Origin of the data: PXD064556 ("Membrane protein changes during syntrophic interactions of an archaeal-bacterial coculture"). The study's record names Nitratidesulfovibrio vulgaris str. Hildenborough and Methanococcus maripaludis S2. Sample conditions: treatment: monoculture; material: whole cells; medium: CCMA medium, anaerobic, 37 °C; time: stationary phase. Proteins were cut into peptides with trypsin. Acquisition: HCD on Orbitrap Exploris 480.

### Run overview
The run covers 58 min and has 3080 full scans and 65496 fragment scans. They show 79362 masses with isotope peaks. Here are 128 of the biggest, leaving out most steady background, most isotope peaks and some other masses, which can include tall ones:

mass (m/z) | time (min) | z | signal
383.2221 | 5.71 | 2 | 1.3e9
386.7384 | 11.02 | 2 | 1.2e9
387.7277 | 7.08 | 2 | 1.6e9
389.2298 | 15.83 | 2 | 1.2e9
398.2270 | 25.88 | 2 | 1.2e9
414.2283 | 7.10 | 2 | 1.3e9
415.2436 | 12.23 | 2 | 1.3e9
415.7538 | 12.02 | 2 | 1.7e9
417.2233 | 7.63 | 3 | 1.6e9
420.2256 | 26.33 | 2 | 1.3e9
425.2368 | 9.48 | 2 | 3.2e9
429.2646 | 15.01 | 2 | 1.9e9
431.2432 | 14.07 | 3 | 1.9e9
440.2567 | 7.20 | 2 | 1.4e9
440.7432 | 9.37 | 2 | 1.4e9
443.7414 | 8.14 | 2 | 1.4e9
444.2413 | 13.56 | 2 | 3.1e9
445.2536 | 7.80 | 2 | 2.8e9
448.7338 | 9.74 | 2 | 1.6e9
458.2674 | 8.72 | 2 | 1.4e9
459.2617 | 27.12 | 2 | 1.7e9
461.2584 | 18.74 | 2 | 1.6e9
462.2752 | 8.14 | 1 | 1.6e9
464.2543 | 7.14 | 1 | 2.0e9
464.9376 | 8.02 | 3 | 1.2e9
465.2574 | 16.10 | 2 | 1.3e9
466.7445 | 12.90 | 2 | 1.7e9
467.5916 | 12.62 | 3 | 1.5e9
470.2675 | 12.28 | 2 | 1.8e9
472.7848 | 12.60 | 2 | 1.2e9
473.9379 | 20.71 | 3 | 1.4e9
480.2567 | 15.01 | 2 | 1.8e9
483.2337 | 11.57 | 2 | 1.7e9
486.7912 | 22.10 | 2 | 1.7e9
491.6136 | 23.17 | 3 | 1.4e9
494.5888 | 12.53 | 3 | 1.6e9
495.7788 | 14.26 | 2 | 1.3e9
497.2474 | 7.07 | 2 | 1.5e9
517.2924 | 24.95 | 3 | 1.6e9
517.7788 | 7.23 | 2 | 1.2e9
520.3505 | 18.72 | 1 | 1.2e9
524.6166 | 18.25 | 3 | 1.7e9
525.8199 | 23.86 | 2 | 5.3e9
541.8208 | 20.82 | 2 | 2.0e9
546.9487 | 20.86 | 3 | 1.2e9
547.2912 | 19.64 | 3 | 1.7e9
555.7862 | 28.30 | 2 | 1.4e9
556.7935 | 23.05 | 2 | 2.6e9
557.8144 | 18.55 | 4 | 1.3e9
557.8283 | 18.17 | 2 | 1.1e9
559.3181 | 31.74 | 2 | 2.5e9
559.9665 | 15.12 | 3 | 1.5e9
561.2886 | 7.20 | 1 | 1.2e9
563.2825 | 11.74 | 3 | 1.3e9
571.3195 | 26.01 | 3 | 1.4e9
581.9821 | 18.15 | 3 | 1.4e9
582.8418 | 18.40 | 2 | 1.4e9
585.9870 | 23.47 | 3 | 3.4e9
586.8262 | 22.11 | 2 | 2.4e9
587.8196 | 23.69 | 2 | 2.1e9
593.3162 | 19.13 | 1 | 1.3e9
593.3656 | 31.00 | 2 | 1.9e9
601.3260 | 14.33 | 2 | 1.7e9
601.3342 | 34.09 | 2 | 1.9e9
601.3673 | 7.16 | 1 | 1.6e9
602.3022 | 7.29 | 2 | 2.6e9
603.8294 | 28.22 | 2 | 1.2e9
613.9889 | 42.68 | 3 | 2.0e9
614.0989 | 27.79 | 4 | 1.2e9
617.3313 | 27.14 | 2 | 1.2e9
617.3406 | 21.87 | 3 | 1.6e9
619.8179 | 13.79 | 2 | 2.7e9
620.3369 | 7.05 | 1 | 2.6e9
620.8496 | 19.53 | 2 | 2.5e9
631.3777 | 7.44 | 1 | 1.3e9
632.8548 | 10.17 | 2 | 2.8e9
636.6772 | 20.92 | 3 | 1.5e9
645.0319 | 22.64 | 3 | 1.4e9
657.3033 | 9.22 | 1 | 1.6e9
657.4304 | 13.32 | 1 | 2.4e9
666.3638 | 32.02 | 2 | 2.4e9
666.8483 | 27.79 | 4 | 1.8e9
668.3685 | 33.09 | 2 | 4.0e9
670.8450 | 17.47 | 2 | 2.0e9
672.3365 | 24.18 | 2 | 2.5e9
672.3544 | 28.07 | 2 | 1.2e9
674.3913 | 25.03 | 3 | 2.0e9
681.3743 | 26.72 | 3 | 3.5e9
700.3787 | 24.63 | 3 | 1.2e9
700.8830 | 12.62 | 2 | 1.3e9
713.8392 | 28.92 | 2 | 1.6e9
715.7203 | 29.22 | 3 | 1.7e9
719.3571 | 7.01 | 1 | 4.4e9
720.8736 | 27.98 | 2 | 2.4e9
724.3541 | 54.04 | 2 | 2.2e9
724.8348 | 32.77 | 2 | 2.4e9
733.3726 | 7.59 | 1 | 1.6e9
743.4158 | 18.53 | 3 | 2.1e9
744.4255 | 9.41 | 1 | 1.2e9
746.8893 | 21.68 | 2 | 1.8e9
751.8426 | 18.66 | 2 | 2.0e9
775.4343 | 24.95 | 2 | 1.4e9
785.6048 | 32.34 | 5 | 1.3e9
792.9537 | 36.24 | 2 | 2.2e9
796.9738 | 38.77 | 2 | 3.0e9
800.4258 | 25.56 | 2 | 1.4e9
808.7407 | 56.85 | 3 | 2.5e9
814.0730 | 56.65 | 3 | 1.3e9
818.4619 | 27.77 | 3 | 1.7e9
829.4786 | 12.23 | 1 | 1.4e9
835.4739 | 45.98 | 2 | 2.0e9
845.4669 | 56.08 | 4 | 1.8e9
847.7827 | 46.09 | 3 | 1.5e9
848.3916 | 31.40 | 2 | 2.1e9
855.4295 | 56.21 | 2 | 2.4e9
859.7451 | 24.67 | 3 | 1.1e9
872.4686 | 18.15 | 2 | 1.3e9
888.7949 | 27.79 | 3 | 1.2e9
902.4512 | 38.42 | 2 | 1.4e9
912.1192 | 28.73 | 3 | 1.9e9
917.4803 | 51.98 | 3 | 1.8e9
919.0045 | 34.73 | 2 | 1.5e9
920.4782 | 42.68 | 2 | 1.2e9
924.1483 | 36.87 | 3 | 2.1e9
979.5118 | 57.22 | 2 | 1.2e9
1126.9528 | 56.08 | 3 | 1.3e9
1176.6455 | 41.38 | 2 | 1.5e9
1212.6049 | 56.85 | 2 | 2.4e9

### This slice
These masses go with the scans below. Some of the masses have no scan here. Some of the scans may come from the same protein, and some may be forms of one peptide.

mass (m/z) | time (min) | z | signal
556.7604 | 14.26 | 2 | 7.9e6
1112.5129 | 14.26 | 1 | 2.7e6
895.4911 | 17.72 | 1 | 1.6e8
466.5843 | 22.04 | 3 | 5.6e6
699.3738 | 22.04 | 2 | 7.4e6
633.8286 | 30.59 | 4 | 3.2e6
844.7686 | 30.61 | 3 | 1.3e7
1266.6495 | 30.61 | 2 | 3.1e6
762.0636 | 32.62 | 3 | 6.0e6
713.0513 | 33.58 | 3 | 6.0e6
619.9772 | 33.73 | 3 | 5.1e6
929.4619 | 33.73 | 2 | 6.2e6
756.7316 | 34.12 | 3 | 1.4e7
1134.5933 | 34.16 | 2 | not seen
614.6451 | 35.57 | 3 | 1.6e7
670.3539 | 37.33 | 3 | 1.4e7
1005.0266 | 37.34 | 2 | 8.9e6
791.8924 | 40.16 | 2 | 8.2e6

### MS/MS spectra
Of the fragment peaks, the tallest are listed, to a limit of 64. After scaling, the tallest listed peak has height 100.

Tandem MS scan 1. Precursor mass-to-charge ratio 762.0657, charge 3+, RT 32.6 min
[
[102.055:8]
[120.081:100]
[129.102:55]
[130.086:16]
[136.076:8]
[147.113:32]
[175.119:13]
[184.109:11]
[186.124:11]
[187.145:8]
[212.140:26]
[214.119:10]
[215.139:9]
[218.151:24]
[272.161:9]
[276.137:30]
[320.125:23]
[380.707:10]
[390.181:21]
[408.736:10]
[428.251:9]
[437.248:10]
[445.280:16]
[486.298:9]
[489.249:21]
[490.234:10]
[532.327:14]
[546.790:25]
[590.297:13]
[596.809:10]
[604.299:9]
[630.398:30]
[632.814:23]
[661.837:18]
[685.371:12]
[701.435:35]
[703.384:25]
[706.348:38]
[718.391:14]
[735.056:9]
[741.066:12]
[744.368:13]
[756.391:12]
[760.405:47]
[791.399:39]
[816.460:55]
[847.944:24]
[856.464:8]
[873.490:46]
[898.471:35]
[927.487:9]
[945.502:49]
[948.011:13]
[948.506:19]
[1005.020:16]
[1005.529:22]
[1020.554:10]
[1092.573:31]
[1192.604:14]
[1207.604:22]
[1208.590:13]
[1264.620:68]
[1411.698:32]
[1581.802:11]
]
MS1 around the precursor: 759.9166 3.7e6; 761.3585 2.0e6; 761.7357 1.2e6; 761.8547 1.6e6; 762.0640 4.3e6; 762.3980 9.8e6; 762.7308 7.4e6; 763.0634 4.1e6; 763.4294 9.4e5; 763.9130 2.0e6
Leading candidate: M[Oxidation]KNVTIGLFGDFEDAGKNIAK, almost certain, 99%
Assignments:
[
[102.055:8] imm(E)
[120.081:100] imm(F)
[129.102:55] y1-18
[130.086:16] y1-17
[136.076:8] unassigned
[147.113:32] y1
[175.119:13] unassigned
[184.109:11] unassigned
[186.124:11] int(GK)
[187.145:8] int(TI-28)
[212.140:26] b2-64
[214.119:10] int(NV)
[215.139:9] int(TI)
[218.151:24] y2
[272.161:9] int(TIG)
[276.137:30] b2
[320.125:23] int(FGD)
[380.707:10] b7^2
[390.181:21] b3
[408.736:10] y8^2
[428.251:9] y4-17
[437.248:10] b8^2
[445.280:16] y4
[486.298:9] unassigned
[489.249:21] b4
[490.234:10] unassigned
[532.327:14] unassigned
[546.790:25] y10^2
[590.297:13] b5
[596.809:10] b11^2
[604.299:9] y11^2
[630.398:30] y6
[632.814:23] y12^2
[661.837:18] b12-17^2
[685.371:12] b6-18
[701.435:35] y7
[703.384:25] b6
[706.348:38] y13^2
[718.391:14] unassigned
[735.056:9] unassigned
[741.066:12] unassigned
[744.368:13] unassigned
[756.391:12] p-17^3
[760.405:47] b7
[791.399:39] y15^2
[816.460:55] y8
[847.944:24] y16^2
[856.464:8] b8-17
[873.490:46] b8
[898.471:35] y17^2
[927.487:9] y9-18
[945.502:49] y9
[948.011:13] y18^2
[948.506:19] y18^2+i
[1005.020:16] y19^2
[1005.529:22] y19^2+i
[1020.554:10] b9
[1092.573:31] y10
[1192.604:14] b11
[1207.604:22] y11
[1208.590:13] unassigned
[1264.620:68] y12
[1411.698:32] y13
[1581.802:11] y15
]

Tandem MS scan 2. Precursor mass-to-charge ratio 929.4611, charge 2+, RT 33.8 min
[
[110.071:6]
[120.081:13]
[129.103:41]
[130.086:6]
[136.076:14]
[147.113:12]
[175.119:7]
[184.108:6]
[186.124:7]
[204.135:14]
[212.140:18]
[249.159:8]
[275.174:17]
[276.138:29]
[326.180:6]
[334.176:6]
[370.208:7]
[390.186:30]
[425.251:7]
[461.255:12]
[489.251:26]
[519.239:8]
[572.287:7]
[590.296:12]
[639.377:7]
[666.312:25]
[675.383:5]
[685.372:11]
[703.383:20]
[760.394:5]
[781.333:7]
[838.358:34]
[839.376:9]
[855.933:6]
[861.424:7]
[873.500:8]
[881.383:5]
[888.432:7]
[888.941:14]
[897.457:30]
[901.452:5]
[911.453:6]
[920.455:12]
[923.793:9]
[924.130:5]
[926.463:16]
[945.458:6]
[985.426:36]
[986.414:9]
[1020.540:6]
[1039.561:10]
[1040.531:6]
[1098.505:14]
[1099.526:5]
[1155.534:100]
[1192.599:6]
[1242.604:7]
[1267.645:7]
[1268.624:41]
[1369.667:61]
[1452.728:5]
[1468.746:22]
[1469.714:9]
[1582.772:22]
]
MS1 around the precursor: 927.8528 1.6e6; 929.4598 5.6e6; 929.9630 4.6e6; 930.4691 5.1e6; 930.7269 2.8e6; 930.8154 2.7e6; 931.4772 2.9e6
Compared with scan 1, the neutral mass is about 426.27 Da lighter. Shared peaks include scan 1's b4, b5, b6, b7, b8, b9, b11 and y1. Shifted by that mass: scan 1's y6 to 204.135 (y2 here), y7 to 275.174 (y3 here), y9 to 519.239 (y5 here), y10 to 666.312 (y6 here), y11 to 781.333 (y7 here).
Leading candidate: M[Oxidation]KNVTIGLFGDFEDAGK, almost certain, 99%
Assignments:
[
[110.071:6] unassigned
[120.081:13] imm(F)
[129.103:41] y1-18
[130.086:6] y1-17
[136.076:14] unassigned
[147.113:12] y1
[175.119:7] unassigned
[184.108:6] unassigned
[186.124:7] y2-18
[204.135:14] y2
[212.140:18] b2-64
[249.159:8] unassigned
[275.174:17] y3
[276.138:29] b2
[326.180:6] b3-64
[334.176:6] unassigned
[370.208:7] unassigned
[390.186:30] b3
[425.251:7] b4-64
[461.255:12] a4
[489.251:26] b4
[519.239:8] y5
[572.287:7] b5-18
[590.296:12] b5
[639.377:7] unassigned
[666.312:25] y6
[675.383:5] a6
[685.372:11] b6-18
[703.383:20] b6
[760.394:5] b7
[781.333:7] y7
[838.358:34] y8
[839.376:9] unassigned
[855.933:6] y16^2
[861.424:7] unassigned
[873.500:8] b8
[881.383:5] unassigned
[888.432:7] unassigned
[888.941:14] unassigned
[897.457:30] p-64^2
[901.452:5] unassigned
[911.453:6] unassigned
[920.455:12] p-18^2
[923.793:9] unassigned
[924.130:5] unassigned
[926.463:16] unassigned
[945.458:6] unassigned
[985.426:36] y9
[986.414:9] unassigned
[1020.540:6] b9
[1039.561:10] unassigned
[1040.531:6] unassigned
[1098.505:14] y10
[1099.526:5] unassigned
[1155.534:100] y11
[1192.599:6] b11
[1242.604:7] unassigned
[1267.645:7] unassigned
[1268.624:41] y12
[1369.667:61] y13
[1452.728:5] unassigned
[1468.746:22] y14
[1469.714:9] unassigned
[1582.772:22] y15
]

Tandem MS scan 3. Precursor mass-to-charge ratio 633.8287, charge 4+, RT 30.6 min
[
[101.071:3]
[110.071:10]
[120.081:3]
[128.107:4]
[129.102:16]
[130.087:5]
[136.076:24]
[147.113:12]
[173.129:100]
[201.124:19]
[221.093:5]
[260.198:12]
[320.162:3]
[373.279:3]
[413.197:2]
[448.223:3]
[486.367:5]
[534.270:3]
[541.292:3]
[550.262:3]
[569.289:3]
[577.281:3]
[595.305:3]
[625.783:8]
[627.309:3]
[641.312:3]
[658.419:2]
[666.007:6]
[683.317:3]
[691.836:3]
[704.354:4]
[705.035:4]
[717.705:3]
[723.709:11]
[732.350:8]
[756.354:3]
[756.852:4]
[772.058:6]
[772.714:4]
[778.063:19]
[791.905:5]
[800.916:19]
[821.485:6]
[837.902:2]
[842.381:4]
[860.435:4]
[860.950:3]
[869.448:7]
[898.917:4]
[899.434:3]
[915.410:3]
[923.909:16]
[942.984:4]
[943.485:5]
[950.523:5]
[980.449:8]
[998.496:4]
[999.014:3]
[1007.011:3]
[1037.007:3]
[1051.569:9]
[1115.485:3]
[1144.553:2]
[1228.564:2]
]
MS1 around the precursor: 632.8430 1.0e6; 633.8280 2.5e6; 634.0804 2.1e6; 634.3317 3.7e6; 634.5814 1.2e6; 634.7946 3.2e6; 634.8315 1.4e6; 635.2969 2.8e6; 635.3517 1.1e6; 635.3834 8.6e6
Leading candidate: SIYGVQFHPEVSHTEYGDIILK, almost certain, 99%
Assignments:
[
[101.071:3] imm(Q)
[110.071:10] imm(H)
[120.081:3] imm(F)
[128.107:4] unassigned
[129.102:16] y1-18
[130.087:5] y1-17
[136.076:24] imm(Y)
[147.113:12] y1
[173.129:100] a2
[201.124:19] b2
[221.093:5] int(YG)
[260.198:12] y2
[320.162:3] int(YGV)
[373.279:3] y3
[413.197:2] int(QFH)
[448.223:3] int(YGVQ)
[486.367:5] y4
[534.270:3] unassigned
[541.292:3] unassigned
[550.262:3] int(PEVSH)
[569.289:3] unassigned
[577.281:3] unassigned
[595.305:3] unassigned
[625.783:8] unassigned
[627.309:3] unassigned
[641.312:3] unassigned
[658.419:2] y6
[666.007:6] unassigned
[683.317:3] unassigned
[691.836:3] unassigned
[704.354:4] unassigned
[705.035:4] unassigned
[717.705:3] unassigned
[723.709:11] y19^3
[732.350:8] unassigned
[756.354:3] unassigned
[756.852:4] unassigned
[772.058:6] unassigned
[772.714:4] unassigned
[778.063:19] y20^3
[791.905:5] y14-18^2
[800.916:19] y14^2
[821.485:6] y7
[837.902:2] unassigned
[842.381:4] unassigned
[860.435:4] y15-18^2
[860.950:3] unassigned
[869.448:7] y15^2
[898.917:4] unassigned
[899.434:3] unassigned
[915.410:3] unassigned
[923.909:16] unassigned
[942.984:4] y16^2
[943.485:5] y16^2+i
[950.523:5] y8
[980.449:8] unassigned
[998.496:4] y17-17^2
[999.014:3] unassigned
[1007.011:3] y17^2
[1037.007:3] unassigned
[1051.569:9] y9
[1115.485:3] unassigned
[1144.553:2] unassigned
[1228.564:2] unassigned
]

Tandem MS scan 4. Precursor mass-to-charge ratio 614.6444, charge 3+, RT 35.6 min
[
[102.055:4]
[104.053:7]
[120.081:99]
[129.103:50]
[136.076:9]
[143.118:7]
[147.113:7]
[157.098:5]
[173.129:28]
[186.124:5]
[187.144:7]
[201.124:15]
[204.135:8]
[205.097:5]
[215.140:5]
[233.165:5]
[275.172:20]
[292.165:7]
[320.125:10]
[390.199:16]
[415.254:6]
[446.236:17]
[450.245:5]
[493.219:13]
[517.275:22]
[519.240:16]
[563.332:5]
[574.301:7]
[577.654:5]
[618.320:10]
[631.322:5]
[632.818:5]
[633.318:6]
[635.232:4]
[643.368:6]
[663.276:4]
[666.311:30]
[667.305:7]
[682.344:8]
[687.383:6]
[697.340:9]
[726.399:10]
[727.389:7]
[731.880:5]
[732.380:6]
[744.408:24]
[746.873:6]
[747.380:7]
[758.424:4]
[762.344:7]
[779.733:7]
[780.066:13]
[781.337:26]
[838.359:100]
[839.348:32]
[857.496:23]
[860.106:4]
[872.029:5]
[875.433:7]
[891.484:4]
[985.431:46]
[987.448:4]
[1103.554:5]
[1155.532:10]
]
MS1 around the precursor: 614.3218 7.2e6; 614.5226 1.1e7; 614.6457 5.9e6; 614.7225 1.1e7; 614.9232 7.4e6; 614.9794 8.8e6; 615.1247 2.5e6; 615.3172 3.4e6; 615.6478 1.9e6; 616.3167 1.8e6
Relative to scan 2, this peptide measures about 16.00 Da lighter. Shared peaks include scan 2's y2, y3, y5, y6, y7, y8, y9 and y11. Shifted by that mass: scan 2's b5 to 574.301, b6 to 687.383, b7 to 744.408, b8 to 857.496.
Leading candidate: MKNVTIGLFGDFEDAGK, almost certain, 99%
Assignments:
[
[102.055:4] imm(E)
[104.053:7] imm(M)
[120.081:99] imm(F)
[129.103:50] y1-18
[136.076:9] unassigned
[143.118:7] unassigned
[147.113:7] y1
[157.098:5] unassigned
[173.129:28] int(VT-28)
[186.124:5] y2-18
[187.144:7] int(TI-28)
[201.124:15] int(VT)
[204.135:8] y2
[205.097:5] int(FG)
[215.140:5] int(TI)
[233.165:5] unassigned
[275.172:20] y3
[292.165:7] unassigned
[320.125:10] int(FGD)
[390.199:16] y4
[415.254:6] unassigned
[446.236:17] unassigned
[450.245:5] unassigned
[493.219:13] y9^2
[517.275:22] unassigned
[519.240:16] y5
[563.332:5] unassigned
[574.301:7] b5
[577.654:5] unassigned
[618.320:10] unassigned
[631.322:5] unassigned
[632.818:5] unassigned
[633.318:6] unassigned
[635.232:4] unassigned
[643.368:6] unassigned
[663.276:4] unassigned
[666.311:30] y6
[667.305:7] unassigned
[682.344:8] unassigned
[687.383:6] b6
[697.340:9] unassigned
[726.399:10] b7-18
[727.389:7] b7-17
[731.880:5] unassigned
[732.380:6] unassigned
[744.408:24] b7
[746.873:6] unassigned
[747.380:7] unassigned
[758.424:4] unassigned
[762.344:7] unassigned
[779.733:7] unassigned
[780.066:13] unassigned
[781.337:26] y7
[838.359:100] y8
[839.348:32] unassigned
[857.496:23] b8
[860.106:4] unassigned
[872.029:5] unassigned
[875.433:7] unassigned
[891.484:4] unassigned
[985.431:46] y9
[987.448:4] unassigned
[1103.554:5] unassigned
[1155.532:10] y11
]

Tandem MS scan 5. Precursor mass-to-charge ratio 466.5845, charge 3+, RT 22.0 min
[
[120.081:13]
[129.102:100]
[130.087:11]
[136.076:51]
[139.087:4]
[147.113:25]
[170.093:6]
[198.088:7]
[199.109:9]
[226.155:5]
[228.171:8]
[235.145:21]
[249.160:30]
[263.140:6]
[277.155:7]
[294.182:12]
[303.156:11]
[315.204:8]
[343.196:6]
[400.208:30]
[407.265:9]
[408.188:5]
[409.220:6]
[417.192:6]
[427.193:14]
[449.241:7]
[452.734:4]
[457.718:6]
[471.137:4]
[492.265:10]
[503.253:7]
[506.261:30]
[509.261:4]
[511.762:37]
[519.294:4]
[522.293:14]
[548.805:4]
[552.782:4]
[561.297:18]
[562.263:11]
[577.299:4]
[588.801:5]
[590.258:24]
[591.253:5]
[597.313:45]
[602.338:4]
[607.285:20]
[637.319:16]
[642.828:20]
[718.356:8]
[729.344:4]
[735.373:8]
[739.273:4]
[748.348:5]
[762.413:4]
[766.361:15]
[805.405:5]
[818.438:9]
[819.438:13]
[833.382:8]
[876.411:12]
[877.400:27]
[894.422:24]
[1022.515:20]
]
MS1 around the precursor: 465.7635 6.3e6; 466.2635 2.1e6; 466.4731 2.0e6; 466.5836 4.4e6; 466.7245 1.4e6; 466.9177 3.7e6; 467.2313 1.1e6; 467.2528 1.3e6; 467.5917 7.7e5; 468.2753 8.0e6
Leading candidate: IYVKEENDLFK, almost certain, 99%
Assignments:
[
[120.081:13] imm(F)
[129.102:100] y1-18
[130.087:11] y1-17
[136.076:51] imm(Y)
[139.087:4] unassigned
[147.113:25] y1
[170.093:6] unassigned
[198.088:7] unassigned
[199.109:9] unassigned
[226.155:5] unassigned
[228.171:8] unassigned
[235.145:21] unassigned
[249.160:30] a2
[263.140:6] unassigned
[277.155:7] b2
[294.182:12] y2
[303.156:11] unassigned
[315.204:8] unassigned
[343.196:6] unassigned
[400.208:30] unassigned
[407.265:9] y3
[408.188:5] unassigned
[409.220:6] unassigned
[417.192:6] unassigned
[427.193:14] unassigned
[449.241:7] unassigned
[452.734:4] unassigned
[457.718:6] unassigned
[471.137:4] unassigned
[492.265:10] unassigned
[503.253:7] y8-17^2
[506.261:30] unassigned
[509.261:4] unassigned
[511.762:37] y8^2
[519.294:4] unassigned
[522.293:14] y4
[548.805:4] unassigned
[552.782:4] b9^2
[561.297:18] y9^2
[562.263:11] unassigned
[577.299:4] unassigned
[588.801:5] unassigned
[590.258:24] unassigned
[591.253:5] unassigned
[597.313:45] unassigned
[602.338:4] unassigned
[607.285:20] unassigned
[637.319:16] unassigned
[642.828:20] y10^2
[718.356:8] unassigned
[729.344:4] unassigned
[735.373:8] unassigned
[739.273:4] unassigned
[748.348:5] y6-17
[762.413:4] unassigned
[766.361:15] unassigned
[805.405:5] unassigned
[818.438:9] unassigned
[819.438:13] unassigned
[833.382:8] unassigned
[876.411:12] y7-18
[877.400:27] y7-17
[894.422:24] y7
[1022.515:20] y8
]

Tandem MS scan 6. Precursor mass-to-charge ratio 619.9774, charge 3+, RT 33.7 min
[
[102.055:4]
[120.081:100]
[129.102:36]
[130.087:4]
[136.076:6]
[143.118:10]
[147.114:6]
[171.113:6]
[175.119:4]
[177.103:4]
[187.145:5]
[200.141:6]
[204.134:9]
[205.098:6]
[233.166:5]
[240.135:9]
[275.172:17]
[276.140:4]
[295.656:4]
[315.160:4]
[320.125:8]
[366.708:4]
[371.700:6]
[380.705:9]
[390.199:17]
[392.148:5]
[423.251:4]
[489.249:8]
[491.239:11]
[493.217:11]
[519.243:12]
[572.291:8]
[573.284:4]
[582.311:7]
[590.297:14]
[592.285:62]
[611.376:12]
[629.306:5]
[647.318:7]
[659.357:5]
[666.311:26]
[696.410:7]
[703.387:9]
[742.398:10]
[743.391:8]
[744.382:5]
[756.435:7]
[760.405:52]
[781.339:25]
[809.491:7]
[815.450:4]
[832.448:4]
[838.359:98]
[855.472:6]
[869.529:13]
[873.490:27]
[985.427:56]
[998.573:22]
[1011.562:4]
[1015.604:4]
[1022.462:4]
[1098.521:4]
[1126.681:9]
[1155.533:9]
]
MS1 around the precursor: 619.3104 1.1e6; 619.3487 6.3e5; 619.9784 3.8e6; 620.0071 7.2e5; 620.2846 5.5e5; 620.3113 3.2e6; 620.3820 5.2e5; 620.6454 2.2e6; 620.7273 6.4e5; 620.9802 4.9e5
The same neutral mass as scan 2, at another charge and at about the same time. Shared peaks include that scan's y3, y5, y6, y7, y8, y9, y10 and y11.
Leading candidate: M[Oxidation]KNVTIGLFGDFEDAGK, almost certain, 99%
Assignments:
[
[102.055:4] imm(E)
[120.081:100] imm(F)
[129.102:36] y1-18
[130.087:4] y1-17
[136.076:6] unassigned
[143.118:10] int(IG-28)
[147.114:6] y1
[171.113:6] int(IG)
[175.119:4] unassigned
[177.103:4] int(FG-28)
[187.145:5] unassigned
[200.141:6] unassigned
[204.134:9] y2
[205.098:6] int(FG)
[233.166:5] unassigned
[240.135:9] unassigned
[275.172:17] y3
[276.140:4] b2
[295.656:4] b5^2
[315.160:4] unassigned
[320.125:8] int(FGD)
[366.708:4] unassigned
[371.700:6] b7-18^2
[380.705:9] b7^2
[390.199:17] y4
[392.148:5] int(DFE)
[423.251:4] unassigned
[489.249:8] b4
[491.239:11] unassigned
[493.217:11] y9^2
[519.243:12] y5
[572.291:8] b5-18
[573.284:4] unassigned
[582.311:7] unassigned
[590.297:14] b5
[592.285:62] unassigned
[611.376:12] unassigned
[629.306:5] unassigned
[647.318:7] unassigned
[659.357:5] unassigned
[666.311:26] y6
[696.410:7] b7-64
[703.387:9] b6
[742.398:10] b7-18
[743.391:8] unassigned
[744.382:5] unassigned
[756.435:7] unassigned
[760.405:52] b7
[781.339:25] y7
[809.491:7] b8-64
[815.450:4] unassigned
[832.448:4] unassigned
[838.359:98] y8
[855.472:6] b8-18
[869.529:13] unassigned
[873.490:27] b8
[985.427:56] y9
[998.573:22] unassigned
[1011.562:4] unassigned
[1015.604:4] unassigned
[1022.462:4] unassigned
[1098.521:4] y10
[1126.681:9] unassigned
[1155.533:9] y11
]

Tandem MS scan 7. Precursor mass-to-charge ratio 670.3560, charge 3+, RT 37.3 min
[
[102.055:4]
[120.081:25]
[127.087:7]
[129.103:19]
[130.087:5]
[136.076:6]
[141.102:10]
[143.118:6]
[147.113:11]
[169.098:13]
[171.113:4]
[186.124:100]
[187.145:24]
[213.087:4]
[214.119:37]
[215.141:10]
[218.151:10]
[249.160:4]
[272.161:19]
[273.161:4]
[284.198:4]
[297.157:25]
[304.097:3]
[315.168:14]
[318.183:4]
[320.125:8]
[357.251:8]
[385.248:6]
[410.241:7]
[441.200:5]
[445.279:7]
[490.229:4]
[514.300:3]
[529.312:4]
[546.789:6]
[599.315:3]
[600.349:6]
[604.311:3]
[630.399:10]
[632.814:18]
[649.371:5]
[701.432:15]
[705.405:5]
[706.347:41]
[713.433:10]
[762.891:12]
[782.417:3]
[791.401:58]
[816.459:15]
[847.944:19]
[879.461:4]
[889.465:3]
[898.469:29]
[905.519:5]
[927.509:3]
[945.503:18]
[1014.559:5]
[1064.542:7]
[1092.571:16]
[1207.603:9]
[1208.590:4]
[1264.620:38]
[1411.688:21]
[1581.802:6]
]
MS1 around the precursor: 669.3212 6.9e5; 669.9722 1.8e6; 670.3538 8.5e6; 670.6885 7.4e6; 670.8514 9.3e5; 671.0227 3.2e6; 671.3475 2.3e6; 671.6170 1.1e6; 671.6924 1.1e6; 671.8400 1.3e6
Compared with scan 1, the neutral mass is about 275.13 Da lighter. The peaks in common include that scan's y12, y12^2, y13, y13^2, y15, y15^2, y16^2 and y17^2. Moved by the same mass: scan 1's b4 to 214.119 (b2 here), b5 to 315.168 (b3 here).
Leading candidate: NVTIGLFGDFEDAGKNIAK, almost certain, 99%
Assignments:
[
[102.055:4] imm(E)
[120.081:25] imm(F)
[127.087:7] unassigned
[129.103:19] y1-18
[130.087:5] y1-17
[136.076:6] unassigned
[141.102:10] unassigned
[143.118:6] int(IG-28)
[147.113:11] y1
[169.098:13] unassigned
[171.113:4] int(IG)
[186.124:100] a2
[187.145:24] int(TI-28)
[213.087:4] unassigned
[214.119:37] b2
[215.141:10] int(TI)
[218.151:10] y2
[249.160:4] unassigned
[272.161:19] int(TIG)
[273.161:4] unassigned
[284.198:4] int(IGL)
[297.157:25] b3-18
[304.097:3] unassigned
[315.168:14] b3
[318.183:4] int(GLF)
[320.125:8] int(FGD)
[357.251:8] unassigned
[385.248:6] int(TIGL)
[410.241:7] b4-18
[441.200:5] unassigned
[445.279:7] y4
[490.229:4] unassigned
[514.300:3] unassigned
[529.312:4] unassigned
[546.789:6] y10^2
[599.315:3] y17^3
[600.349:6] unassigned
[604.311:3] unassigned
[630.399:10] y6
[632.814:18] y12^2
[649.371:5] unassigned
[701.432:15] y7
[705.405:5] unassigned
[706.347:41] y13^2
[713.433:10] unassigned
[762.891:12] y14^2
[782.417:3] unassigned
[791.401:58] y15^2
[816.459:15] y8
[847.944:19] y16^2
[879.461:4] unassigned
[889.465:3] y17-18^2
[898.469:29] y17^2
[905.519:5] unassigned
[927.509:3] unassigned
[945.503:18] y9
[1014.559:5] unassigned
[1064.542:7] b10
[1092.571:16] y10
[1207.603:9] y11
[1208.590:4] unassigned
[1264.620:38] y12
[1411.688:21] y13
[1581.802:6] y15
]

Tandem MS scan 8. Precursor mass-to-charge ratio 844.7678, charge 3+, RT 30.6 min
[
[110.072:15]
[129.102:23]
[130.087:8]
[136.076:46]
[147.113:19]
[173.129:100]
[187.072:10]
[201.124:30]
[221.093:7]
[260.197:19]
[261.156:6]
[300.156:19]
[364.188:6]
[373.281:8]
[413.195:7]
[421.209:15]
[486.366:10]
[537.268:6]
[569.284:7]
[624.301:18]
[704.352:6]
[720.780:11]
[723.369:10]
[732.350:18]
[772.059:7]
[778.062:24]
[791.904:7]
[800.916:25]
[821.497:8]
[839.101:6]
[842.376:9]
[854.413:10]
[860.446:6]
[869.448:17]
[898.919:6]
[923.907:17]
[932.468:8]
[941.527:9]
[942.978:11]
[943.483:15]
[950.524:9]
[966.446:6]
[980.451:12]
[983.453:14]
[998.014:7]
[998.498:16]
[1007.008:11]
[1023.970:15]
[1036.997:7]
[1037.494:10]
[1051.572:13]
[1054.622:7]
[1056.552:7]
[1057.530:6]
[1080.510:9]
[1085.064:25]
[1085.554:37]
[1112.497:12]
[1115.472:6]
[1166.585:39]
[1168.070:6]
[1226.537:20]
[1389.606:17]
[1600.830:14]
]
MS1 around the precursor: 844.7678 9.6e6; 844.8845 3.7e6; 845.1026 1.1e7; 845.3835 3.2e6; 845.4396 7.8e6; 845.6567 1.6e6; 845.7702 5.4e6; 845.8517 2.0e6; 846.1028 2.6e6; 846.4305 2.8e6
The same neutral mass as scan 3, in a different charge state and at about the same time. Shared peaks include scan 3's y4, y8, y9, y14^2, y15^2, y16^2, y17^2 and y20^3.
Leading candidate: SIYGVQFHPEVSHTEYGDIILK, almost certain, 99%
Assignments:
[
[110.072:15] imm(H)
[129.102:23] y1-18
[130.087:8] y1-17
[136.076:46] imm(Y)
[147.113:19] y1
[173.129:100] a2
[187.072:10] unassigned
[201.124:30] b2
[221.093:7] int(YG)
[260.197:19] y2
[261.156:6] unassigned
[300.156:19] unassigned
[364.188:6] b3
[373.281:8] y3
[413.195:7] int(QFH)
[421.209:15] b4
[486.366:10] y4
[537.268:6] unassigned
[569.284:7] unassigned
[624.301:18] unassigned
[704.352:6] unassigned
[720.780:11] unassigned
[723.369:10] unassigned
[732.350:18] b13-18^2
[772.059:7] unassigned
[778.062:24] y20^3
[791.904:7] y14-18^2
[800.916:25] y14^2
[821.497:8] unassigned
[839.101:6] p-17^3
[842.376:9] unassigned
[854.413:10] unassigned
[860.446:6] y15-18^2
[869.448:17] y15^2
[898.919:6] unassigned
[923.907:17] unassigned
[932.468:8] b8
[941.527:9] unassigned
[942.978:11] y16^2
[943.483:15] y16^2+i
[950.524:9] y8
[966.446:6] b17^2
[980.451:12] unassigned
[983.453:14] unassigned
[998.014:7] y17-18^2
[998.498:16] y17-17^2
[1007.008:11] y17^2
[1023.970:15] b18^2
[1036.997:7] unassigned
[1037.494:10] unassigned
[1051.572:13] y9
[1054.622:7] unassigned
[1056.552:7] y18^2
[1057.530:6] unassigned
[1080.510:9] b19^2
[1085.064:25] y19^2
[1085.554:37] unassigned
[1112.497:12] unassigned
[1115.472:6] unassigned
[1166.585:39] y20^2
[1168.070:6] unassigned
[1226.537:20] unassigned
[1389.606:17] unassigned
[1600.830:14] y14
]
Probable co-eluting peptide: DAIYNEEMVSFENK, 2+, precursor 844.89. Ions: 187.072 [b2]; 261.156 [y2]; 300.156 [b3]; 537.268 [y4]; 624.301 [y5]; 723.369 [y6]; 854.413 [y7]; 983.453 [y8]; 1112.497 [y9]; 1226.537 [y10]; 1389.606 [y11]

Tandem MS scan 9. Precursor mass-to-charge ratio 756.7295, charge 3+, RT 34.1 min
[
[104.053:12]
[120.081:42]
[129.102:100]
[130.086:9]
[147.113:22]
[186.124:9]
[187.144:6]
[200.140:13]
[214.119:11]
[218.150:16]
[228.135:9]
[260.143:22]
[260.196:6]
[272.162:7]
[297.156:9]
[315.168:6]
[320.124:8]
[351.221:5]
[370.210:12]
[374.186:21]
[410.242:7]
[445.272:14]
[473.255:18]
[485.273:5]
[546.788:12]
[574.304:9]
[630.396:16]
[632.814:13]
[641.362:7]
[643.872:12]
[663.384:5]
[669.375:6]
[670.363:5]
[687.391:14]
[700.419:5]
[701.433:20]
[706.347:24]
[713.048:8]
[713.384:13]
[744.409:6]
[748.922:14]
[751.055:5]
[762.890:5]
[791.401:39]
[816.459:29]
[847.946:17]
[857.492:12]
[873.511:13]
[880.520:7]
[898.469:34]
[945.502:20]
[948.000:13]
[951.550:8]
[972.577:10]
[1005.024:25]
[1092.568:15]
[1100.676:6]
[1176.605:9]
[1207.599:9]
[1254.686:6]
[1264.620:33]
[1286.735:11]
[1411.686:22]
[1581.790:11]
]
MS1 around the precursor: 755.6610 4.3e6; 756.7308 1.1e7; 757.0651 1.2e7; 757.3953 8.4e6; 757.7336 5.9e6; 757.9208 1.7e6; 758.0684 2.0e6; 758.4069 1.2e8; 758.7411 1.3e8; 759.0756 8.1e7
Relative to scan 1, this peptide measures about 16.01 Da lighter. The peaks in common include scan 1's y13, y13^2, y15, y15^2, y16^2, y17^2, y18^2 and y19^2. Shifted by that mass: scan 1's b6 to 687.391, b7 to 744.409, b8 to 857.492, b11 to 1176.605.
Leading candidate: MKNVTIGLFGDFEDAGKNIAK, almost certain, 99%
Assignments:
[
[104.053:12] imm(M)
[120.081:42] imm(F)
[129.102:100] y1-18
[130.086:9] y1-17
[147.113:22] y1
[186.124:9] int(GK)
[187.144:6] unassigned
[200.140:13] y2-18
[214.119:11] int(NV)
[218.150:16] y2
[228.135:9] int(NI)
[260.143:22] b2
[260.196:6] unassigned
[272.162:7] int(TIG)
[297.156:9] int(NVT-18)
[315.168:6] int(NVT)
[320.124:8] int(FGD)
[351.221:5] y7^2
[370.210:12] unassigned
[374.186:21] b3
[410.242:7] unassigned
[445.272:14] unassigned
[473.255:18] b4
[485.273:5] unassigned
[546.788:12] y10^2
[574.304:9] b5
[630.396:16] y6
[632.814:13] y12^2
[641.362:7] unassigned
[643.872:12] unassigned
[663.384:5] unassigned
[669.375:6] b6-18
[670.363:5] b6-17
[687.391:14] b6
[700.419:5] unassigned
[701.433:20] y7
[706.347:24] y13^2
[713.048:8] y20^3
[713.384:13] y20^3+i
[744.409:6] b7
[748.922:14] unassigned
[751.055:5] p-17^3
[762.890:5] y14^2
[791.401:39] y15^2
[816.459:29] y8
[847.946:17] y16^2
[857.492:12] b8
[873.511:13] unassigned
[880.520:7] unassigned
[898.469:34] y17^2
[945.502:20] y9
[948.000:13] y18^2
[951.550:8] unassigned
[972.577:10] unassigned
[1005.024:25] y19^2
[1092.568:15] y10
[1100.676:6] unassigned
[1176.605:9] b11
[1207.599:9] y11
[1254.686:6] unassigned
[1264.620:33] y12
[1286.735:11] unassigned
[1411.686:22] y13
[1581.790:11] y15
]

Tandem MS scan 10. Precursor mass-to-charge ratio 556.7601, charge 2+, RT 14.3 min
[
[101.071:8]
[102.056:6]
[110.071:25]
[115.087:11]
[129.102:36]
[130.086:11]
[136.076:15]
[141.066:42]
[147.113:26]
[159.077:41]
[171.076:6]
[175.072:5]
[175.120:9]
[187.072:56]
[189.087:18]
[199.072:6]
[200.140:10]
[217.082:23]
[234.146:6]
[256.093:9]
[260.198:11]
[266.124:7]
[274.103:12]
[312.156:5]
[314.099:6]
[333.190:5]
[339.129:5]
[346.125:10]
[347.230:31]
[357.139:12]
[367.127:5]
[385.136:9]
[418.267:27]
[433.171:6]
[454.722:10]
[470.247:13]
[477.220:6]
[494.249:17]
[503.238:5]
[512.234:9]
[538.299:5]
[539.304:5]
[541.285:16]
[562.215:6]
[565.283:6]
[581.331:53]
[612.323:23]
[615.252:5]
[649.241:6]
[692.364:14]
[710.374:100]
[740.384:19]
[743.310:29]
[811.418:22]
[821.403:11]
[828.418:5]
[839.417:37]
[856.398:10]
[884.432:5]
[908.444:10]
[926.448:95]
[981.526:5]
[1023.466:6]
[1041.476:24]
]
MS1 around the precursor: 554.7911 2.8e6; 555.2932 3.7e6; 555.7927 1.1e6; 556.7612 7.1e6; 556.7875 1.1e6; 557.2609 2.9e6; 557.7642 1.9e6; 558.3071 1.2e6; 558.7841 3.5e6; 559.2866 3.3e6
Leading candidate: ADSEEYASIK, almost certain, 99%
Assignments:
[
[101.071:8] unassigned
[102.056:6] imm(E)
[110.071:25] unassigned
[115.087:11] unassigned
[129.102:36] y1-18
[130.086:11] y1-17
[136.076:15] imm(Y)
[141.066:42] unassigned
[147.113:26] y1
[159.077:41] a2
[171.076:6] unassigned
[175.072:5] unassigned
[175.120:9] unassigned
[187.072:56] b2
[189.087:18] int(SE-28)
[199.072:6] int(SE-18)
[200.140:10] unassigned
[217.082:23] int(SE)
[234.146:6] unassigned
[256.093:9] b3-18
[260.198:11] y2
[266.124:7] unassigned
[274.103:12] b3
[312.156:5] unassigned
[314.099:6] unassigned
[333.190:5] unassigned
[339.129:5] unassigned
[346.125:10] int(SEE)
[347.230:31] y3
[357.139:12] unassigned
[367.127:5] unassigned
[385.136:9] b4-18
[418.267:27] y4
[433.171:6] unassigned
[454.722:10] y8-18^2
[470.247:13] unassigned
[477.220:6] unassigned
[494.249:17] unassigned
[503.238:5] unassigned
[512.234:9] y9-18^2
[538.299:5] unassigned
[539.304:5] unassigned
[541.285:16] unassigned
[562.215:6] unassigned
[565.283:6] unassigned
[581.331:53] y5
[612.323:23] unassigned
[615.252:5] unassigned
[649.241:6] unassigned
[692.364:14] y6-18
[710.374:100] y6
[740.384:19] unassigned
[743.310:29] unassigned
[811.418:22] unassigned
[821.403:11] y7-18
[828.418:5] unassigned
[839.417:37] y7
[856.398:10] unassigned
[884.432:5] unassigned
[908.444:10] y8-18
[926.448:95] y8
[981.526:5] unassigned
[1023.466:6] y9-18
[1041.476:24] y9
]

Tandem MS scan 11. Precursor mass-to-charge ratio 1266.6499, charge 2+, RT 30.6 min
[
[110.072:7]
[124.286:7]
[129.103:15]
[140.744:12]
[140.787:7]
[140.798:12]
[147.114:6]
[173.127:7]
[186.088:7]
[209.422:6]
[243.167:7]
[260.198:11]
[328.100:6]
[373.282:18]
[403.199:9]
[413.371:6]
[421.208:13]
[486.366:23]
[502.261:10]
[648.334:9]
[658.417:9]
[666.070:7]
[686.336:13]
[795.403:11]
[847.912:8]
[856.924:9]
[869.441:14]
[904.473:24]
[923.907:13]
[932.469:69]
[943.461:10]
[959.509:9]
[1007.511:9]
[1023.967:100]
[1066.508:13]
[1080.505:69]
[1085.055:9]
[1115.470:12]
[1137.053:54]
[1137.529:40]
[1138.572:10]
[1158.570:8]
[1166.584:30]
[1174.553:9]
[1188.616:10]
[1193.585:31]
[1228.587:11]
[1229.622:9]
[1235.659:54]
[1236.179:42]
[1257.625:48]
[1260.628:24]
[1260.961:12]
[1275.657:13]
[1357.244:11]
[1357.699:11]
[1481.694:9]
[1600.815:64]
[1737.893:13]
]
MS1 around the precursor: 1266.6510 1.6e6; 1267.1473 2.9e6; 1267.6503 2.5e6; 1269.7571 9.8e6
Same neutral mass as scan 3, in a different charge state and at about the same time. Recurring here: that scan's y1, y2, y3, y4, y6 and y15^2.
Leading candidate: SIYGVQFHPEVSHTEYGDIILK, almost certain, 99%
Assignments:
[
[110.072:7] imm(H)
[124.286:7] unassigned
[129.103:15] y1-18
[140.744:12] unassigned
[140.787:7] unassigned
[140.798:12] unassigned
[147.114:6] y1
[173.127:7] a2
[186.088:7] unassigned
[209.422:6] unassigned
[243.167:7] y2-17
[260.198:11] y2
[328.100:6] unassigned
[373.282:18] y3
[403.199:9] b4-18
[413.371:6] unassigned
[421.208:13] b4
[486.366:23] y4
[502.261:10] b5-18
[648.334:9] b6
[658.417:9] y6
[666.070:7] unassigned
[686.336:13] unassigned
[795.403:11] b7
[847.912:8] unassigned
[856.924:9] unassigned
[869.441:14] y15^2
[904.473:24] a8
[923.907:13] unassigned
[932.469:69] b8
[943.461:10] unassigned
[959.509:9] unassigned
[1007.511:9] unassigned
[1023.967:100] b18^2
[1066.508:13] unassigned
[1080.505:69] b19^2
[1085.055:9] y19^2
[1115.470:12] unassigned
[1137.053:54] b20^2
[1137.529:40] unassigned
[1138.572:10] unassigned
[1158.570:8] b10
[1166.584:30] y20^2
[1174.553:9] unassigned
[1188.616:10] y10
[1193.585:31] b21^2
[1228.587:11] unassigned
[1229.622:9] unassigned
[1235.659:54] unassigned
[1236.179:42] unassigned
[1257.625:48] b11
[1260.628:24] unassigned
[1260.961:12] unassigned
[1275.657:13] y11
[1357.244:11] unassigned
[1357.699:11] y12-17
[1481.694:9] b13
[1600.815:64] y14
[1737.893:13] y15
]

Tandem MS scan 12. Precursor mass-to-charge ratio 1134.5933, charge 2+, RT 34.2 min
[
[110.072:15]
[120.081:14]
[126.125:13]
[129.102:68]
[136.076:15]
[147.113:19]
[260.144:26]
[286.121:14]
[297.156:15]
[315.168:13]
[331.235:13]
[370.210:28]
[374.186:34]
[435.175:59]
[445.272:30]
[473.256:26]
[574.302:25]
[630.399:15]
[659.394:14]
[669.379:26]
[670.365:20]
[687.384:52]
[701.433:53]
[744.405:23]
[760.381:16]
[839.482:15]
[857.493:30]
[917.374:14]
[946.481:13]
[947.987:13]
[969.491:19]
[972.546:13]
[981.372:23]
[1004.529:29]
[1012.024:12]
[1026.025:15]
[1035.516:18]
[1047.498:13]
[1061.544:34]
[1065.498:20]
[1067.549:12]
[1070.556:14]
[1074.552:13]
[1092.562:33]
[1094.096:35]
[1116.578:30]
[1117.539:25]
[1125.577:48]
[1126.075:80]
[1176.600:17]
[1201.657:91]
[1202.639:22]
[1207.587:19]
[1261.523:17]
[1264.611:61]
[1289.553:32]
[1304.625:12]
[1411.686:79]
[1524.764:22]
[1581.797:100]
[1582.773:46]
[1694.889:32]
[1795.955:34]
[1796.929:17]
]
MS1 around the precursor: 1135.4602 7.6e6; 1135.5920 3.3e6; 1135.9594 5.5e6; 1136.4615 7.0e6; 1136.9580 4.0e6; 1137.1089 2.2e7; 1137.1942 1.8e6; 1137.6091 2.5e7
The same neutral mass as scan 9, in a different charge state and at about the same time. Shared peaks include that scan's y6, y7, y10, y11, y12, y13, y15 and y18^2.
Leading candidate: MKNVTIGLFGDFEDAGKNIAK, almost certain, 99%
Assignments:
[
[110.072:15] unassigned
[120.081:14] imm(F)
[126.125:13] unassigned
[129.102:68] y1-18
[136.076:15] unassigned
[147.113:19] y1
[260.144:26] b2
[286.121:14] unassigned
[297.156:15] int(NVT-18)
[315.168:13] int(NVT)
[331.235:13] y3
[370.210:28] unassigned
[374.186:34] b3
[435.175:59] unassigned
[445.272:30] y4
[473.256:26] b4
[574.302:25] b5
[630.399:15] y6
[659.394:14] a6
[669.379:26] b6-18
[670.365:20] b6-17
[687.384:52] b6
[701.433:53] y7
[744.405:23] b7
[760.381:16] unassigned
[839.482:15] b8-18
[857.493:30] b8
[917.374:14] unassigned
[946.481:13] unassigned
[947.987:13] y18^2
[969.491:19] b18^2
[972.546:13] unassigned
[981.372:23] unassigned
[1004.529:29] unassigned
[1012.024:12] unassigned
[1026.025:15] b19^2
[1035.516:18] unassigned
[1047.498:13] unassigned
[1061.544:34] b20^2
[1065.498:20] unassigned
[1067.549:12] unassigned
[1070.556:14] unassigned
[1074.552:13] y10-18
[1092.562:33] y10
[1094.096:35] unassigned
[1116.578:30] unassigned
[1117.539:25] unassigned
[1125.577:48] p-18^2
[1126.075:80] p-17^2
[1176.600:17] b11
[1201.657:91] unassigned
[1202.639:22] unassigned
[1207.587:19] y11
[1261.523:17] unassigned
[1264.611:61] y12
[1289.553:32] unassigned
[1304.625:12] unassigned
[1411.686:79] y13
[1524.764:22] y14
[1581.797:100] y15
[1582.773:46] unassigned
[1694.889:32] y16
[1795.955:34] y17
[1796.929:17] unassigned
]

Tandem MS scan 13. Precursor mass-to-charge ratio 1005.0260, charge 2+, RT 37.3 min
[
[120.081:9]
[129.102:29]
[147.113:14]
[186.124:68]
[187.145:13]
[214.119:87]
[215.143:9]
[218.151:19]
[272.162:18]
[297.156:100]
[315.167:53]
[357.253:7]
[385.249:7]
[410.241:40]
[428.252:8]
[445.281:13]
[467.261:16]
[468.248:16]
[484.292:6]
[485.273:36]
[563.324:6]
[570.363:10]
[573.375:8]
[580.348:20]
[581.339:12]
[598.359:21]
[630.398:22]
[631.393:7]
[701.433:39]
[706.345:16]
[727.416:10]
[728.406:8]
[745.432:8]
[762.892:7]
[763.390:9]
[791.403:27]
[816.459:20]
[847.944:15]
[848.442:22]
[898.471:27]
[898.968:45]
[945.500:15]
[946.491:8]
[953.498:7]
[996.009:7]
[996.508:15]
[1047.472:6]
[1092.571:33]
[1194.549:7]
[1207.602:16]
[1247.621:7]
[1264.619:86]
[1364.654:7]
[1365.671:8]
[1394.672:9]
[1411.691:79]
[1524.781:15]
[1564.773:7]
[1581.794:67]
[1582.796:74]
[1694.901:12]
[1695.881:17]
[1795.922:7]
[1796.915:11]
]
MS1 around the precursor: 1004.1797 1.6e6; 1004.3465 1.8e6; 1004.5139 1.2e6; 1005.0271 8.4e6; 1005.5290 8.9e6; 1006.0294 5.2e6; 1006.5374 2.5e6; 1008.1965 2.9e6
The same neutral mass as scan 7, at another charge and at about the same time. Recurring here: scan 7's y12, y13, y13^2, y14^2, y15, y15^2, y16^2 and y17^2.
Leading candidate: NVTIGLFGDFEDAGKNIAK, almost certain, 99%
Assignments:
[
[120.081:9] imm(F)
[129.102:29] y1-18
[147.113:14] y1
[186.124:68] a2
[187.145:13] unassigned
[214.119:87] b2
[215.143:9] unassigned
[218.151:19] y2
[272.162:18] int(TIG)
[297.156:100] b3-18
[315.167:53] b3
[357.253:7] unassigned
[385.249:7] int(TIGL)
[410.241:40] b4-18
[428.252:8] b4
[445.281:13] y4
[467.261:16] b5-18
[468.248:16] b5-17
[484.292:6] unassigned
[485.273:36] b5
[563.324:6] unassigned
[570.363:10] a6
[573.375:8] y5
[580.348:20] b6-18
[581.339:12] b6-17
[598.359:21] b6
[630.398:22] y6
[631.393:7] unassigned
[701.433:39] y7
[706.345:16] y13^2
[727.416:10] b7-18
[728.406:8] b7-17
[745.432:8] b7
[762.892:7] y14^2
[763.390:9] y14^2+i
[791.403:27] y15^2
[816.459:20] y8
[847.944:15] y16^2
[848.442:22] y16^2+i
[898.471:27] y17^2
[898.968:45] y17^2+i
[945.500:15] y9
[946.491:8] unassigned
[953.498:7] unassigned
[996.009:7] p-18^2
[996.508:15] p-17^2
[1047.472:6] unassigned
[1092.571:33] y10
[1194.549:7] unassigned
[1207.602:16] y11
[1247.621:7] unassigned
[1264.619:86] y12
[1364.654:7] unassigned
[1365.671:8] unassigned
[1394.672:9] y13-17
[1411.691:79] y13
[1524.781:15] y14
[1564.773:7] b15
[1581.794:67] y15
[1582.796:74] y15+i
[1694.901:12] y16
[1695.881:17] unassigned
[1795.922:7] y17
[1796.915:11] y17+i
]

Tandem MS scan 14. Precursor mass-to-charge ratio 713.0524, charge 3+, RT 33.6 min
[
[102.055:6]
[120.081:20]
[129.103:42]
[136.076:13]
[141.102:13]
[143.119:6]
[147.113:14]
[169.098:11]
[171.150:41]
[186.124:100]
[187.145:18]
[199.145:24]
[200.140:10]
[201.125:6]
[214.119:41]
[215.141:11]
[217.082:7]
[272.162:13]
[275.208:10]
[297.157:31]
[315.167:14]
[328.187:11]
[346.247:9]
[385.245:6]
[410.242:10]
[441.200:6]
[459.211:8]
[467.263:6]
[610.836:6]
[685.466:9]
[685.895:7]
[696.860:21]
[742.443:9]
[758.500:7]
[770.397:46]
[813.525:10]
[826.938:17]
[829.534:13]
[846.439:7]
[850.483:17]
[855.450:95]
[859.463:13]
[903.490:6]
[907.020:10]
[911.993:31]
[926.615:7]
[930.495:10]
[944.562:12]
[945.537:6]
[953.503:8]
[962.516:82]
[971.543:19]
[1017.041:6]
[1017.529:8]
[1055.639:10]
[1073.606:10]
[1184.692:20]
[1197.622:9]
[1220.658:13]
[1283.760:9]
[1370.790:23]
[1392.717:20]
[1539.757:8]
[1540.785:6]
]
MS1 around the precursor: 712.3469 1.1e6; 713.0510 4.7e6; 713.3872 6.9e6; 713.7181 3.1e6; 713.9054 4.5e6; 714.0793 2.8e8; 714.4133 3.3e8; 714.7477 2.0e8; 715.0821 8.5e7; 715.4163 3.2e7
Relative to scan 7, the neutral mass is about 128.09 Da heavier. Recurring here: that scan's b2, b3 and y1. Shifted by that mass: scan 7's y2 to 346.247 (y3 here), y7 to 829.534 (y8 here), y8 to 944.562 (y9 here), y9 to 1073.606 (y10 here), y10 to 1220.658 (y11 here).
Leading candidate: NVTIGLFGDFEDAGKNIAKK, almost certain, 99%
Assignments:
[
[102.055:6] imm(E)
[120.081:20] imm(F)
[129.103:42] y1-18
[136.076:13] unassigned
[141.102:13] unassigned
[143.119:6] unassigned
[147.113:14] y1
[169.098:11] unassigned
[171.150:41] unassigned
[186.124:100] a2
[187.145:18] int(TI-28)
[199.145:24] unassigned
[200.140:10] int(AK)
[201.125:6] int(VT)
[214.119:41] b2
[215.141:11] int(TI)
[217.082:7] unassigned
[272.162:13] int(TIG)
[275.208:10] y2
[297.157:31] b3-18
[315.167:14] b3
[328.187:11] unassigned
[346.247:9] y3
[385.245:6] int(TIGL)
[410.242:10] b4-18
[441.200:6] unassigned
[459.211:8] unassigned
[467.263:6] b5-18
[610.836:6] y11^2
[685.466:9] unassigned
[685.895:7] unassigned
[696.860:21] y13^2
[742.443:9] unassigned
[758.500:7] unassigned
[770.397:46] y14^2
[813.525:10] unassigned
[826.938:17] y15^2
[829.534:13] y8
[846.439:7] y16-18^2
[850.483:17] unassigned
[855.450:95] y16^2
[859.463:13] unassigned
[903.490:6] unassigned
[907.020:10] unassigned
[911.993:31] y17^2
[926.615:7] unassigned
[930.495:10] unassigned
[944.562:12] y9
[945.537:6] unassigned
[953.503:8] y18-18^2
[962.516:82] y18^2
[971.543:19] unassigned
[1017.041:6] unassigned
[1017.529:8] unassigned
[1055.639:10] unassigned
[1073.606:10] y10
[1184.692:20] unassigned
[1197.622:9] unassigned
[1220.658:13] y11
[1283.760:9] unassigned
[1370.790:23] unassigned
[1392.717:20] y13
[1539.757:8] unassigned
[1540.785:6] unassigned
]

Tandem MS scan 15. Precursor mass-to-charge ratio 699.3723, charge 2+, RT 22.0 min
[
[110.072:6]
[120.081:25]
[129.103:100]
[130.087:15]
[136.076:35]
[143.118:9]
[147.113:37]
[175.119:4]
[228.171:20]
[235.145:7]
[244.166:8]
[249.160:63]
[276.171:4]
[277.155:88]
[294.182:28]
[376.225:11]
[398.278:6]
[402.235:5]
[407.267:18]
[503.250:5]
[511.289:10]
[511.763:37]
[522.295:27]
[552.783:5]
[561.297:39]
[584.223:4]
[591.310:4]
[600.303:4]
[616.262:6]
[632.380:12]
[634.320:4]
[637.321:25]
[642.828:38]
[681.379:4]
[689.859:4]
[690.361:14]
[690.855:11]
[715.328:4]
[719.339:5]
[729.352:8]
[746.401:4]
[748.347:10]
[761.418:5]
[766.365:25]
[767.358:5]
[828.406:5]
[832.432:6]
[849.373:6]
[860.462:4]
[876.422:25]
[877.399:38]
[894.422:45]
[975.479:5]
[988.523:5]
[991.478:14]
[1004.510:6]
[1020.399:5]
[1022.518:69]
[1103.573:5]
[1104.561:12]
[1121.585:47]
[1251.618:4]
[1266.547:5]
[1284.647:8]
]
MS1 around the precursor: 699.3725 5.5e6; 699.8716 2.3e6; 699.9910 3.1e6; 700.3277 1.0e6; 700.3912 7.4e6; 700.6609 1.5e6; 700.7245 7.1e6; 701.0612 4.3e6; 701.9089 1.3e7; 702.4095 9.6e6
Same neutral mass as scan 5, in a different charge state and at about the same time. Recurring here: scan 5's y2, y3, y4, y7, y8, y8^2, y9^2 and y10^2.
Leading candidate: IYVKEENDLFK, almost certain, 99%
Assignments:
[
[110.072:6] unassigned
[120.081:25] imm(F)
[129.103:100] y1-18
[130.087:15] y1-17
[136.076:35] imm(Y)
[143.118:9] unassigned
[147.113:37] y1
[175.119:4] unassigned
[228.171:20] int(VK)
[235.145:7] unassigned
[244.166:8] unassigned
[249.160:63] a2
[276.171:4] y2-18
[277.155:88] b2
[294.182:28] y2
[376.225:11] b3
[398.278:6] unassigned
[402.235:5] unassigned
[407.267:18] y3
[503.250:5] y8-17^2
[511.289:10] unassigned
[511.763:37] y8^2
[522.295:27] y4
[552.783:5] b9^2
[561.297:39] y9^2
[584.223:4] unassigned
[591.310:4] unassigned
[600.303:4] unassigned
[616.262:6] unassigned
[632.380:12] unassigned
[634.320:4] y10-17^2
[637.321:25] unassigned
[642.828:38] y10^2
[681.379:4] unassigned
[689.859:4] unassigned
[690.361:14] p-18^2
[690.855:11] p-17^2
[715.328:4] unassigned
[719.339:5] unassigned
[729.352:8] unassigned
[746.401:4] unassigned
[748.347:10] y6-17
[761.418:5] unassigned
[766.365:25] unassigned
[767.358:5] unassigned
[828.406:5] unassigned
[832.432:6] unassigned
[849.373:6] unassigned
[860.462:4] unassigned
[876.422:25] unassigned
[877.399:38] y7-17
[894.422:45] y7
[975.479:5] unassigned
[988.523:5] unassigned
[991.478:14] b8
[1004.510:6] y8-18
[1020.399:5] unassigned
[1022.518:69] y8
[1103.573:5] y9-18
[1104.561:12] b9
[1121.585:47] y9
[1251.618:4] b10
[1266.547:5] unassigned
[1284.647:8] y10
]

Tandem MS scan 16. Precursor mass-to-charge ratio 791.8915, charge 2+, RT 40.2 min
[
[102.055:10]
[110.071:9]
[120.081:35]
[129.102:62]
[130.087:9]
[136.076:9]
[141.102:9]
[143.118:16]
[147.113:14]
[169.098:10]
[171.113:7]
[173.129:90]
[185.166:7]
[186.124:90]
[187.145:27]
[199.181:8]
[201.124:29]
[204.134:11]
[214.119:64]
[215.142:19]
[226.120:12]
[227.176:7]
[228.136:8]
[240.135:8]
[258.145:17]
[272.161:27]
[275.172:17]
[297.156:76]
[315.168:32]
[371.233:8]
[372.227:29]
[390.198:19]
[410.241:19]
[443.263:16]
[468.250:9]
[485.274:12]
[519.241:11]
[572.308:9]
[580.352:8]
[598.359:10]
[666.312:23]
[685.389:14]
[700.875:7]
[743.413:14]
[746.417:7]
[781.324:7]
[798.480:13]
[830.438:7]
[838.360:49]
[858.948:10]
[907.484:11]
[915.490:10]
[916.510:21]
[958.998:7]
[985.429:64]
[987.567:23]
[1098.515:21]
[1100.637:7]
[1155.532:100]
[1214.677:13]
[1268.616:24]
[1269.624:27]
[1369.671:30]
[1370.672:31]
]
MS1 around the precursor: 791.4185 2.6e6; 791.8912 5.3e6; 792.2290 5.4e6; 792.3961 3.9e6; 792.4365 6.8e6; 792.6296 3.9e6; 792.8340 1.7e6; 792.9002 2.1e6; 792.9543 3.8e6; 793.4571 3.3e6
Compared with scan 4, this peptide measures about 259.14 Da lighter. Shared peaks include scan 4's y2, y3, y4, y5, y6, y8, y9 and y11. Moved by the same mass: scan 4's b7 to 485.274 (b5 here), b8 to 598.359 (b6 here).
Leading candidate: NVTIGLFGDFEDAGK, almost certain, 99%
Assignments:
[
[102.055:10] imm(E)
[110.071:9] unassigned
[120.081:35] imm(F)
[129.102:62] y1-18
[130.087:9] y1-17
[136.076:9] unassigned
[141.102:9] unassigned
[143.118:16] int(IG-28)
[147.113:14] y1
[169.098:10] unassigned
[171.113:7] int(IG)
[173.129:90] int(VT-28)
[185.166:7] unassigned
[186.124:90] a2
[187.145:27] int(TI-28)
[199.181:8] unassigned
[201.124:29] int(VT)
[204.134:11] y2
[214.119:64] b2
[215.142:19] int(TI)
[226.120:12] unassigned
[227.176:7] unassigned
[228.136:8] unassigned
[240.135:8] unassigned
[258.145:17] y3-17
[272.161:27] int(TIG)
[275.172:17] y3
[297.156:76] b3-18
[315.168:32] b3
[371.233:8] int(VTIG)
[372.227:29] unassigned
[390.198:19] y4
[410.241:19] b4-18
[443.263:16] unassigned
[468.250:9] b5-17
[485.274:12] b5
[519.241:11] y5
[572.308:9] unassigned
[580.352:8] b6-18
[598.359:10] b6
[666.312:23] y6
[685.389:14] unassigned
[700.875:7] unassigned
[743.413:14] unassigned
[746.417:7] unassigned
[781.324:7] unassigned
[798.480:13] unassigned
[830.438:7] unassigned
[838.360:49] y8
[858.948:10] unassigned
[907.484:11] unassigned
[915.490:10] unassigned
[916.510:21] unassigned
[958.998:7] unassigned
[985.429:64] y9
[987.567:23] unassigned
[1098.515:21] y10
[1100.637:7] unassigned
[1155.532:100] y11
[1214.677:13] unassigned
[1268.616:24] y12
[1269.624:27] y12+i
[1369.671:30] y13
[1370.672:31] y13+i
]

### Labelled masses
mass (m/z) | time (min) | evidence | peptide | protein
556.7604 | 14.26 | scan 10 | ADSEEYASIK | guaAA
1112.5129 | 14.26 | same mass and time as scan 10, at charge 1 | ADSEEYASIK | guaAA
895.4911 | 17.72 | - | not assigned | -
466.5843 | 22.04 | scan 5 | IYVKEENDLFK | guaAA (or a close relative)
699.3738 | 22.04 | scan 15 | IYVKEENDLFK | guaAA (or a close relative)
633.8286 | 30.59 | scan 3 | SIYGVQFHPEVSHTEYGDIILK | guaAA
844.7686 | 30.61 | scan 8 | SIYGVQFHPEVSHTEYGDIILK | guaAA
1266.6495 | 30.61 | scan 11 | SIYGVQFHPEVSHTEYGDIILK | guaAA
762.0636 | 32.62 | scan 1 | M[Oxidation]KNVTIGLFGDFEDAGKNIAK | Elongation factor Tu, domain 2 (Q6LZ91)
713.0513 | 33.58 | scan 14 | NVTIGLFGDFEDAGKNIAKK | Elongation factor Tu, domain 2 (Q6LZ91)
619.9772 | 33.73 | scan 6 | M[Oxidation]KNVTIGLFGDFEDAGK | Elongation factor Tu, domain 2 (Q6LZ91)
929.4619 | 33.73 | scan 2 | M[Oxidation]KNVTIGLFGDFEDAGK | Elongation factor Tu, domain 2 (Q6LZ91)
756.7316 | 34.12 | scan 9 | MKNVTIGLFGDFEDAGKNIAK | Elongation factor Tu, domain 2 (Q6LZ91)
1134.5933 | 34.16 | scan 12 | MKNVTIGLFGDFEDAGKNIAK | Elongation factor Tu, domain 2 (Q6LZ91)
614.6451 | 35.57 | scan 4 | MKNVTIGLFGDFEDAGK | Elongation factor Tu, domain 2 (Q6LZ91)
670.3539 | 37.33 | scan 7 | NVTIGLFGDFEDAGKNIAK | Elongation factor Tu, domain 2 (Q6LZ91)
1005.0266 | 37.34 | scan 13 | NVTIGLFGDFEDAGKNIAK | Elongation factor Tu, domain 2 (Q6LZ91)
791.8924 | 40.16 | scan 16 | NVTIGLFGDFEDAGK | Elongation factor Tu, domain 2 (Q6LZ91)

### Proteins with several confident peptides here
- Scans 1, 2, 4, 6, 7, 9, 12, 13, 14 and 16: 5 peptides of Elongation factor Tu, domain 2 (MMP0738, Q6LZ91). These scans cover residues 1-22 of its 309 residues.
- Scans 3, 5, 8, 10, 11 and 15: 3 peptides of GMP synthase [glutamine-hydrolyzing] subunit A (guaAA, Q6LXA7). These scans cover residues 93-113 and 156-177 of its 189 residues. 1 of the peptides could also come from a close relative.